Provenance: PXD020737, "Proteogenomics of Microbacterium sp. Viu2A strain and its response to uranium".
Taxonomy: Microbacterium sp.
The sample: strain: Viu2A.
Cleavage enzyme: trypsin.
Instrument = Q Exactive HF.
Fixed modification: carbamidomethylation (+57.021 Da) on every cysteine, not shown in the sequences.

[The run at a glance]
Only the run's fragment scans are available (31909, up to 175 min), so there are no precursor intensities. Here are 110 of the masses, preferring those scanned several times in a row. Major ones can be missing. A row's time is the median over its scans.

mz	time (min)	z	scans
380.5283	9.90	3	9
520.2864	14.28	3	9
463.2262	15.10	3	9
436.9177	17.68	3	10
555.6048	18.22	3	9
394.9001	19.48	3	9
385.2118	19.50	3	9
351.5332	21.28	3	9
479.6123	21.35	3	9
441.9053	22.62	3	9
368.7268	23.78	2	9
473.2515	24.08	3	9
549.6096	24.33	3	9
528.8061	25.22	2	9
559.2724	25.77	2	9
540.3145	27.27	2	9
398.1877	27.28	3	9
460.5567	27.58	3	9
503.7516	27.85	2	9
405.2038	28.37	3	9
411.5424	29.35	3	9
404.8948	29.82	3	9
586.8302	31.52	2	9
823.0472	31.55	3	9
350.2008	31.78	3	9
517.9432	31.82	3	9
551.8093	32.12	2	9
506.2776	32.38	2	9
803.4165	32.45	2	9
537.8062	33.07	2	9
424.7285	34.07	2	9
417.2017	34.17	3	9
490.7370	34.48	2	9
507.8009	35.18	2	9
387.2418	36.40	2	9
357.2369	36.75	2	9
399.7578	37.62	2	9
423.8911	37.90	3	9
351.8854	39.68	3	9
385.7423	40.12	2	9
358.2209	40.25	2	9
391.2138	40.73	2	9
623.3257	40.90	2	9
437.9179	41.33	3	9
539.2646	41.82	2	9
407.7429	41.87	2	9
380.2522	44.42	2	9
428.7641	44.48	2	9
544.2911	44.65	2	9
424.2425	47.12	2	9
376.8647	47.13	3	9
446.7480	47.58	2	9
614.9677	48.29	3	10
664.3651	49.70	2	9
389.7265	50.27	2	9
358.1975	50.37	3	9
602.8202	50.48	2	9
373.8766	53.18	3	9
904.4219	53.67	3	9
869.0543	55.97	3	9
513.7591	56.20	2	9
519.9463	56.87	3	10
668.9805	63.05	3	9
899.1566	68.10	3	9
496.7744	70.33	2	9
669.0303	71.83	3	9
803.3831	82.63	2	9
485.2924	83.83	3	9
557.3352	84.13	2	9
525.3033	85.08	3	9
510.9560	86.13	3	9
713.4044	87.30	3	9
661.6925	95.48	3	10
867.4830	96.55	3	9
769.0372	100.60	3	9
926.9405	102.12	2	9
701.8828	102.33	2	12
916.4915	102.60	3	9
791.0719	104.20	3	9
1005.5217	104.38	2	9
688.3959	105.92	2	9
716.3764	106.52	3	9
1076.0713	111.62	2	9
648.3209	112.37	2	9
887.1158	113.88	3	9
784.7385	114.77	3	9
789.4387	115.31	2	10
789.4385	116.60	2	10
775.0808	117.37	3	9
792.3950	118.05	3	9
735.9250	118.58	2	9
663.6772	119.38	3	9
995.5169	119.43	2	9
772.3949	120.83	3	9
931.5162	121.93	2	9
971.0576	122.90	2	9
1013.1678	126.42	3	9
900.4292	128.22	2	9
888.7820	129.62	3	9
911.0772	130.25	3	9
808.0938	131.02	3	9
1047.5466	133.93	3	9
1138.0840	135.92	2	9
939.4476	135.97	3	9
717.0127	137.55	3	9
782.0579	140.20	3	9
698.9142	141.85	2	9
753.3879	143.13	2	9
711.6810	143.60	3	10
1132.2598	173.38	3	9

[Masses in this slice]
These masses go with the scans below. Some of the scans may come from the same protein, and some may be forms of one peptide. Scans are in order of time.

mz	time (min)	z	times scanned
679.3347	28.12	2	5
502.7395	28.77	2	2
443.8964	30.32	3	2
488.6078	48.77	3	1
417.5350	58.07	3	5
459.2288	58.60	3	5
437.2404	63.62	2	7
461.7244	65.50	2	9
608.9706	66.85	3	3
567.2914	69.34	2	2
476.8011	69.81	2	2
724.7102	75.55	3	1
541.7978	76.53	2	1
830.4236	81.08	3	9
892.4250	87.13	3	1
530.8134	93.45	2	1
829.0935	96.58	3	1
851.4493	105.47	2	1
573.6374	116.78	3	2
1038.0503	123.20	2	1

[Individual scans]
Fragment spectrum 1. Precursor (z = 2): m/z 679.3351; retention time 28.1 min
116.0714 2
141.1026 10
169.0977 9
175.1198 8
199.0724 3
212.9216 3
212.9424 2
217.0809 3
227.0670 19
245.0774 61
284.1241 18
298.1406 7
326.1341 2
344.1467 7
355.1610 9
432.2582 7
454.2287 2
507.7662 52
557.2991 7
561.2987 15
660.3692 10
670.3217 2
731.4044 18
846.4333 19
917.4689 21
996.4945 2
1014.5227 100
Matched peaks:
internal-PA-CO	141.1026
internal-PA	169.0977
y1	175.1198
a2	217.0809
b2-H2O	227.0670
b2	245.0774
internal-PAD	284.1241
b3-H2O	326.1341
b3	344.1467
internal-PADA	355.1610
y3	432.2582
internal-PADAV	454.2287
y9++	507.7662
y10++	557.2991
y4	561.2987
y5	660.3692
prec-H2O++	670.3217
y6	731.4044
y7	846.4333
y8	917.4689
y9	1014.5227
Candidate: EDVPADAVEKER
Match confidence: confident, 99%
From: Translation elongation factor Ts (tsf, A0ACD4B1G6, Microbacterium maritypicum)

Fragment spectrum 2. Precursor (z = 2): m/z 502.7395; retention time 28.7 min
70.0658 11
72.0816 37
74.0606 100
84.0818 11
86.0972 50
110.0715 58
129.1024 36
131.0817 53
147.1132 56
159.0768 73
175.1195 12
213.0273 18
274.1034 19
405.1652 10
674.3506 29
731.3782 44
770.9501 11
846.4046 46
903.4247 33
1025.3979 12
Matched peaks:
imm(P)	70.0658
imm(V)	72.0816
a1	74.0606
imm(K-NH3)	84.0818
y1-H2O	129.1024
a2	131.0817
y1	147.1132
b2	159.0768
b3	274.1034
y6	674.3506
y7	731.3782
y8	846.4046
y9	903.4247
Candidate: TGDGPMEAVK
Match confidence: confident, 99%
From: DUF3117 domain-containing protein (NMQ05_11755, A0ACD4B2Q2, Microbacterium maritypicum)

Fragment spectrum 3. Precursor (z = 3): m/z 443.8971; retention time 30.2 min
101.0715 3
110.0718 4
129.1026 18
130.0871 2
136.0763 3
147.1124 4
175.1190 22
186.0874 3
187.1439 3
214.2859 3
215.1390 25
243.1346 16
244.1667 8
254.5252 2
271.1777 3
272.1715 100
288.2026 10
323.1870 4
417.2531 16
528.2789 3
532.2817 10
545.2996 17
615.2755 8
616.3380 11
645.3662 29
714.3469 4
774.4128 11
Matched peaks:
imm(Q)	101.0715
y1	175.1190
b2	186.0874
y2-NH3	271.1777
y2	288.2026
y3	417.2531
y4-NH3	528.2789
y4	545.2996
b6	615.2755
y5	616.3380
b7	714.3469
Candidate: ANAKDDVAQELR
Match confidence: confident, 99%
From: Mechanosensitive ion channel (F6W70_07940, A0AAD4A017, Microbacterium maritypicum)

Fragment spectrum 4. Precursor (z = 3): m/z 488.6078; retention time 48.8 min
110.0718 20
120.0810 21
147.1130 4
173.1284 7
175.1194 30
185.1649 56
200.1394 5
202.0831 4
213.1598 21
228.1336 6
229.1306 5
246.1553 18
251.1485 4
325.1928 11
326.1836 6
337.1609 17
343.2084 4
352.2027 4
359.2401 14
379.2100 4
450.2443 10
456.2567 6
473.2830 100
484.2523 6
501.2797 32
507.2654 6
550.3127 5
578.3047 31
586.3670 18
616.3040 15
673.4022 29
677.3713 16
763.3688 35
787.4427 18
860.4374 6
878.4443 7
Matched peaks:
imm(H)	110.0718
y1	175.1194
internal-IN-CO	200.1394
internal-NS	202.0831
internal-IN	228.1336
y2-NH3	229.1306
y2	246.1553
internal-HL	251.1485
b3	337.1609
y3	359.2401
internal-QHL	379.2100
b4	450.2443
y4-NH3	456.2567
y4	473.2830
b5	507.2654
a6	550.3127
b6	578.3047
y5	586.3670
y6	673.4022
b7	677.3713
y7	787.4427
b9-H2O	860.4374
b9	878.4443
Candidate: AQHLGAVNSINLAR
Match confidence: confident, 99%
From: Threonine synthase (thrC, A0A4Y4B651, Microbacterium maritypicum)

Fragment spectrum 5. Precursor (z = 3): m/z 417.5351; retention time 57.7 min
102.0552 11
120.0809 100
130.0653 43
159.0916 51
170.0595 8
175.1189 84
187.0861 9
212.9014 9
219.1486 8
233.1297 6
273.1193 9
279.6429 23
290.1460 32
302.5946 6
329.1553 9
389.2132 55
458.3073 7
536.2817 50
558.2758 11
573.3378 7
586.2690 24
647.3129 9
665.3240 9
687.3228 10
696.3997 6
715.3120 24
Matched peaks:
imm(E)	102.0552
imm(F)	120.0809
imm(W)	159.0916
y1	175.1189
y2-NH3	273.1193
y2	290.1460
b3	329.1553
y3	389.2132
y4	536.2817
a5	558.2758
b5	586.2690
y5-H2O	647.3129
y5	665.3240
a6	687.3228
b6	715.3120
Candidate: GDRAWEFVDR
Match confidence: confident, 99%
From: 50S ribosomal protein L5 (rplE, A0ACD4B3S2, Microbacterium maritypicum)

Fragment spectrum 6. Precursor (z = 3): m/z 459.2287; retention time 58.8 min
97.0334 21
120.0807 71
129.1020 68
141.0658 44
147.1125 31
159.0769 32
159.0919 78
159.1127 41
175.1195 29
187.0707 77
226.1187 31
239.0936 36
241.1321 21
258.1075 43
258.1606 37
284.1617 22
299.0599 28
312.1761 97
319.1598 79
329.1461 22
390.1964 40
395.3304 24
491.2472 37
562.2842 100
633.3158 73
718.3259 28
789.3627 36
Matched peaks:
y1-H2O	129.1020
y1	147.1125
a2	159.0769
b2	187.0707
internal-DAA	258.1075
y3	319.1598
y4	390.1964
y5	491.2472
y6	562.2842
y7	633.3158
Candidate: ADSVDAALAATAGDK
Match confidence: confident, 99%
From: Translation elongation factor Ts (tsf, A0ACD4B1G6, Microbacterium maritypicum)

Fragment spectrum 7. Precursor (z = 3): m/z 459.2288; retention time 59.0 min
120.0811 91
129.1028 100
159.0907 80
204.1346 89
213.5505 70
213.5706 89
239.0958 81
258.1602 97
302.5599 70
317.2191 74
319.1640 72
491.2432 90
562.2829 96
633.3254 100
The same precursor as scan 6 and at about the same time. Shared peaks include scan 6's y3, y5, y6 and y7.
Matched peaks:
y1-H2O	129.1028
y3	319.1640
y5	491.2432
y6	562.2829
y7	633.3254
Candidate: ADSVDAALAATAGDK
Match confidence: probable, 90%
From: Translation elongation factor Ts (tsf, A0ACD4B1G6, Microbacterium maritypicum)

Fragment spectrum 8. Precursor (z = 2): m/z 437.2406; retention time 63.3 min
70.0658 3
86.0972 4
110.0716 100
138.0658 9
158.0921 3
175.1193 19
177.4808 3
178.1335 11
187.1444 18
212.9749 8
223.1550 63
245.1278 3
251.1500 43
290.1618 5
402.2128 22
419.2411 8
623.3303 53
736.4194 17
Matched peaks:
imm(P)	70.0658
imm(L/I)	86.0972
imm(H)	110.0716
y1-NH3	158.0921
y1	175.1193
a2	223.1550
internal-FP	245.1278
b2	251.1500
b3-H2O	290.1618
y3-NH3	402.2128
y3	419.2411
y5	623.3303
y6	736.4194
Candidate: HLGFPFR
Match confidence: confident, 99%
From: 50S ribosomal protein L5 (rplE, A0ACD4B3S2, Microbacterium maritypicum)

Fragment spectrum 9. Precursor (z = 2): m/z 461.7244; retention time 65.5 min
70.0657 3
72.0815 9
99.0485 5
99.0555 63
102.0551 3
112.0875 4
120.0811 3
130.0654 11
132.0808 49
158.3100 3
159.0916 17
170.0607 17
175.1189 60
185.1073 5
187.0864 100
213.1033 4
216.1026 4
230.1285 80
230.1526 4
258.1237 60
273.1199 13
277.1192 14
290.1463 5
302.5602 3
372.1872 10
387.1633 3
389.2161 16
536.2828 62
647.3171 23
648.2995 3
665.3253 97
Against scan 5, this peptide measures about 328.15 Da lighter. The peaks in common include scan 5's y1, y2, y3, y4 and y5. Moved by the same mass: that scan's b5 to 258.1237 (b2 here), b6 to 387.1633 (b3 here).
Matched peaks:
imm(V)	72.0815
imm(E)	102.0551
imm(R-NH3)	112.0875
imm(F)	120.0811
imm(W)	159.0916
y1	175.1189
a2	230.1285
b2	258.1237
y2-NH3	273.1199
internal-EF	277.1192
y2	290.1463
y3-NH3	372.1872
b3	387.1633
y3	389.2161
y4	536.2828
y5-H2O	647.3171
y5-NH3	648.2995
y5	665.3253
Candidate: AWEFVDR
Match confidence: confident, 99%
From: 50S ribosomal protein L5 (rplE, A0ACD4B3S2, Microbacterium maritypicum)

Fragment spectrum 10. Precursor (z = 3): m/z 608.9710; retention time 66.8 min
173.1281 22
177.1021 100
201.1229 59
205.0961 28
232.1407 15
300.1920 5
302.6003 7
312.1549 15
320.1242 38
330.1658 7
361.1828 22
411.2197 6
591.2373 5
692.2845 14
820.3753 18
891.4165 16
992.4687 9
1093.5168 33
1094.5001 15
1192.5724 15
Matched peaks:
internal-TV-CO	173.1281
a2	177.1021
internal-TV	201.1229
b2	205.0961
y2	232.1407
internal-TVV	300.1920
internal-DIT-H2O	312.1549
b3	320.1242
internal-DIT	330.1658
y3	361.1828
y5	591.2373
y6	692.2845
y7	820.3753
y8	891.4165
y9	992.4687
y10	1093.5168
y11	1192.5724
Candidate: GFDITVVTTAKTDDEGR
Match confidence: confident, 99%
From: 50S ribosomal protein L5 (rplE, A0ACD4B3S2, Microbacterium maritypicum)

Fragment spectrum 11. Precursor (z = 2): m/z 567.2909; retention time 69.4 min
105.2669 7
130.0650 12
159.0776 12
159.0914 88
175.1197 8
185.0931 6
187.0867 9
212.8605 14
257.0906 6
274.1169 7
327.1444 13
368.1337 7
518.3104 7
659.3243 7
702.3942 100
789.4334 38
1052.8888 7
Matched peaks:
b2	159.0776
imm(W)	159.0914
y1	175.1197
internal-SP	185.0931
b3-H2O	327.1444
y4	518.3104
y6	702.3942
y7	789.4334
Candidate: GTWSPSPVFR
Match confidence: confident, 99%
From: Phosphoribosylformylglycinamidine cyclo-ligase (purM, A0A4Y4B8Z0, Microbacterium maritypicum)

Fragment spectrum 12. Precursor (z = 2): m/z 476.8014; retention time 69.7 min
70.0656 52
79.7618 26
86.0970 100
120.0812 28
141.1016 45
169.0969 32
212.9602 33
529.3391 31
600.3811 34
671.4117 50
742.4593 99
Matched peaks:
imm(P)	70.0656
imm(L/I)	86.0970
internal-PA-CO	141.1016
internal-PA	169.0969
y5	529.3391
y6	600.3811
y7	671.4117
y8	742.4593
Candidate: LPAAAAILGR
Match confidence: probable, 90%
From: UvrABC system protein A (MLI01_08980, A0A4Y4B7Z9, Microbacterium maritypicum)

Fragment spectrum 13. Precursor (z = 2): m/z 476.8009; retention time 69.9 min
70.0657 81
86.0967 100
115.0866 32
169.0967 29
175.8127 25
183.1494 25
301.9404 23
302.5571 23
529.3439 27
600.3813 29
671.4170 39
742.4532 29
The same precursor as scan 12 and at about the same time. Shared peaks include scan 12's y5, y6, y7 and y8.
Matched peaks:
imm(P)	70.0657
imm(L/I)	86.0967
internal-PA	169.0967
a2	183.1494
y5	529.3439
y6	600.3813
y7	671.4170
y8	742.4532
Candidate: LPAAAAILGR
Match confidence: probable, 90%
From: UvrABC system protein A (MLI01_08980, A0A4Y4B7Z9, Microbacterium maritypicum)

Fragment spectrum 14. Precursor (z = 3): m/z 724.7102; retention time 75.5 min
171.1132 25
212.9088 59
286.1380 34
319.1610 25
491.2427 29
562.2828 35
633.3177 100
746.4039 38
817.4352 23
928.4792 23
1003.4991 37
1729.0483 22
Relative to scan 7, this peptide measures about 796.44 Da heavier. Recurring here: scan 7's y3, y5, y6 and y7.
Matched peaks:
b2	171.1132
b3	286.1380
y3	319.1610
y5	491.2427
y6	562.2828
y7	633.3177
y8	746.4039
y9	817.4352
y11	1003.4991
Candidate: VADAAAAVKADSVDAALAATAGDK
Match confidence: probable, 90%
From: Translation elongation factor Ts (tsf, A0ACD4B1G6, Microbacterium maritypicum)

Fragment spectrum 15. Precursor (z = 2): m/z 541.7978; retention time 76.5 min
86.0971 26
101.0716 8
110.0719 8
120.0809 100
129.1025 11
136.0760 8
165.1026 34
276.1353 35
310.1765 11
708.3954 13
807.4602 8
Matched peaks:
imm(L/I)	86.0971
imm(Q)	101.0716
imm(F)	120.0809
y1-H2O	129.1025
imm(Y)	136.0760
b2	276.1353
y2	310.1765
y6	708.3954
y7	807.4602
Candidate: FQVGVLEYK
Match confidence: probable, 90%
From: UvrABC system protein A (MLI01_08980, A0A4Y4B7Z9, Microbacterium maritypicum)

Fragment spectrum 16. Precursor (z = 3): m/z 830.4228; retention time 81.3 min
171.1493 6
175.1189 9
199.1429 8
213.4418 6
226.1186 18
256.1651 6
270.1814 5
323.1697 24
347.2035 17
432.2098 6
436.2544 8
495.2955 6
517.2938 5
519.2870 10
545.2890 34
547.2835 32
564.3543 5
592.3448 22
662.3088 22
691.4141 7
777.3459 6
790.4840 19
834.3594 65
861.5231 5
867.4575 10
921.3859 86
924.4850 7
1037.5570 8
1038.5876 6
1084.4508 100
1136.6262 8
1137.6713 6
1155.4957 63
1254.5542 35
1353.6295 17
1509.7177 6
Matched peaks:
internal-VV-CO	171.1493
y1	175.1189
internal-VV	199.1429
internal-PQ	226.1186
internal-GVV	256.1651
internal-IGV	270.1814
internal-PPQ	323.1697
y3	347.2035
b4	432.2098
internal-LPPQ	436.2544
internal-PQIGV	495.2955
a5	517.2938
b10++	519.2870
b5	545.2890
y5	547.2835
internal-PPQIGV	592.3448
y6	662.3088
y7	777.3459
y8	834.3594
b8	867.4575
y9	921.3859
b10	1037.5570
y10	1084.4508
b11	1136.6262
y11	1155.4957
y12	1254.5542
y13	1353.6295
y15	1509.7177
Candidate: TSKDLPPQIGVVVAYSGDDAETAR
Match confidence: confident, 99%
From: Translation elongation factor Ts (tsf, A0ACD4B1G6, Microbacterium maritypicum)

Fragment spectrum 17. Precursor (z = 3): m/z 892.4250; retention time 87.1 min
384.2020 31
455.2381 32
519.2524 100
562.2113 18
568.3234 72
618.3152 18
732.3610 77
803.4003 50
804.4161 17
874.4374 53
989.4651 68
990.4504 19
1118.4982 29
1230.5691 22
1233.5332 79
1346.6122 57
Matched peaks:
b3	384.2020
b4	455.2381
y5	519.2524
internal-PEGYD	562.2113
b5	568.3234
y6	618.3152
y7	732.3610
y8	803.4003
y9	874.4374
y10	989.4651
y11	1118.4982
b11	1230.5691
y12	1233.5332
y13	1346.6122
Candidate: FVHALPEGYDTVLDEDAANVSAGER
Match confidence: confident, 99%
From: Fatty acid ABC transporter ATP-binding/permease protein (F6W70_01370, A0AAD3X2P4, Microbacterium maritypicum)

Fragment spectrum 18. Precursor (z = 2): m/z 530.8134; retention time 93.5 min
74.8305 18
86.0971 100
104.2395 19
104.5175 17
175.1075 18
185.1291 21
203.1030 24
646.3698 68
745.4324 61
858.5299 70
Matched peaks:
imm(L/I)	86.0971
a2	175.1075
b2	203.1030
y5	646.3698
y6	745.4324
y7	858.5299
Candidate: TTLVNLIMR
Match confidence: probable, 90%
From: Fatty acid ABC transporter ATP-binding/permease protein (F6W70_01370, A0AAD3X2P4, Microbacterium maritypicum)

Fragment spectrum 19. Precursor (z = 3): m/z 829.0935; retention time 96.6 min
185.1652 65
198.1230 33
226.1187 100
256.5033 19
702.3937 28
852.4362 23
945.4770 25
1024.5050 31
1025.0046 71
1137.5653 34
Matched peaks:
a2	185.1652
internal-PQ-CO	198.1230
internal-PQ	226.1187
y6	702.3937
y15++	852.4362
y16++	945.4770
y18++	1024.5050
y18++ iso1	1025.0046
Candidate: VLPQGTWAEVDRGTWSPSPVFR
Match confidence: possible, 60%
From: Phosphoribosylformylglycinamidine cyclo-ligase (purM, A0A4Y4B8Z0, Microbacterium maritypicum), if the peptide is right

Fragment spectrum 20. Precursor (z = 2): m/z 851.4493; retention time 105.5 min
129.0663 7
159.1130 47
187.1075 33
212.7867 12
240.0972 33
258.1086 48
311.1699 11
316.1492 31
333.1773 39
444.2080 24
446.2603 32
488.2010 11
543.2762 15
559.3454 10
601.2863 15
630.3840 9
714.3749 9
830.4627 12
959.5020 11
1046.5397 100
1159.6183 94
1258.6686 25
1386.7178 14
Matched peaks:
a2	159.1130
b2	187.1075
internal-EQ-H2O	240.0972
internal-EQ	258.1086
b3	316.1492
y3	333.1773
b4	444.2080
y4	446.2603
b5	543.2762
y5	559.3454
y6	630.3840
y8	830.4627
y9	959.5020
y10	1046.5397
y11	1159.6183
Candidate: SVEQVISEEAAIIGEK
Match confidence: confident, 99%
From: Translation elongation factor Ts (tsf, A0ACD4B1G6, Microbacterium maritypicum)

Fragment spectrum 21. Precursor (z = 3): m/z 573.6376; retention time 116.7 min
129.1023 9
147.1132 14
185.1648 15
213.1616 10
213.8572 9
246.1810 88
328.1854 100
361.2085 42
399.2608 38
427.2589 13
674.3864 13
Matched peaks:
y1-H2O	129.1023
y1	147.1132
a2	185.1648
b2	213.1616
b3	328.1854
Candidate: VLDEVGITCSVGVAATK
Match confidence: possible, 60%
From: DNA polymerase IV (dinB, A0AAJ6ASX1, Microbacterium maritypicum), if the peptide is right

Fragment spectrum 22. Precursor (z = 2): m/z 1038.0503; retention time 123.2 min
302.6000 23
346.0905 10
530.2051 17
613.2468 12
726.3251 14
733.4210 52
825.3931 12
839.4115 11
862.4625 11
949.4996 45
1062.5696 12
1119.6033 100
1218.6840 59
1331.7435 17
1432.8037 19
Matched peaks:
b5	530.2051
b7-H2O	726.3251
y7	733.4210
b8-H2O	839.4115
y8	862.4625
y9	949.4996
y10	1062.5696
y11	1119.6033
y12	1218.6840
y13	1331.7435
y14	1432.8037
Candidate: AIDDDLTLVGLSEGPTLAFK
Match confidence: probable, 90%
From: Threonine synthase (thrC, A0A4Y4B651, Microbacterium maritypicum)

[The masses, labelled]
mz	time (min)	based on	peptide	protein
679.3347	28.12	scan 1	EDVPADAVEKER	tsf
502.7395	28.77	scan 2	TGDGPMEAVK	DUF3117 domain-containing protein (A0ACD4B2Q2)
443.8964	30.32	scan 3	ANAKDDVAQELR	Mechanosensitive ion channel (A0AAD4A017)
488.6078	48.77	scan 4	AQHLGAVNSINLAR	thrC
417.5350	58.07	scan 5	GDRAWEFVDR	rplE
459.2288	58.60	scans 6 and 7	ADSVDAALAATAGDK	tsf
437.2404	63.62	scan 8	HLGFPFR	rplE
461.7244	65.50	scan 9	AWEFVDR	rplE
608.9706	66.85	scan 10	GFDITVVTTAKTDDEGR	rplE
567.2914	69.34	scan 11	GTWSPSPVFR	purM
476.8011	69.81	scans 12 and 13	LPAAAAILGR	UvrABC system protein A (A0A4Y4B7Z9)
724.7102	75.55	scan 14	VADAAAAVKADSVDAALAATAGDK	tsf
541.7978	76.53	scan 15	FQVGVLEYK	UvrABC system protein A (A0A4Y4B7Z9)
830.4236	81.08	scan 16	TSKDLPPQIGVVVAYSGDDAETAR	tsf
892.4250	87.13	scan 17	FVHALPEGYDTVLDEDAANVSAGER	Fatty acid ABC transporter ATP-binding/permease protein (A0AAD3X2P4)
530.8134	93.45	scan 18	TTLVNLIMR	Fatty acid ABC transporter ATP-binding/permease protein (A0AAD3X2P4)
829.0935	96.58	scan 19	VLPQGTWAEVDRGTWSPSPVFR (uncertain)	purM, if the peptide is right
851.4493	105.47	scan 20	SVEQVISEEAAIIGEK	tsf
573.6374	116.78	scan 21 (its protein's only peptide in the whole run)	VLDEVGITCSVGVAATK (uncertain)	dinB, if the peptide is right (rests on one peptide)
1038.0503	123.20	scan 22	AIDDDLTLVGLSEGPTLAFK	thrC

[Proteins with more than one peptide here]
- Scans 1, 6, 7, 14, 16 and 20: 5 peptides of Translation elongation factor Ts (tsf, A0ACD4B1G6, Microbacterium maritypicum). These scans cover residues 96-135, 156-179 and 196-207 of its 275 residues.
- Scans 4 and 22: 2 peptides of Threonine synthase (thrC, A0A4Y4B651, Microbacterium maritypicum). These scans cover residues 91-110 and 211-224 of its 467 residues.
- Scans 5, 8, 9 and 10: 4 peptides of 50S ribosomal protein L5 (rplE, A0ACD4B3S2, Microbacterium maritypicum). These scans cover residues 105-114, 163-179 and 184-190 of its 196 residues.
- Scans 12, 13 and 15: 2 peptides of UvrABC system protein A (MLI01_08980, A0A4Y4B7Z9, Microbacterium maritypicum). These scans cover residues 613-621 and 649-658 of its 785 residues.
- Scans 17 and 18: 2 peptides of Fatty acid ABC transporter ATP-binding/permease protein (F6W70_01370, A0AAD3X2P4, Microbacterium maritypicum). These scans cover residues 486-494 and 564-588 of its 753 residues.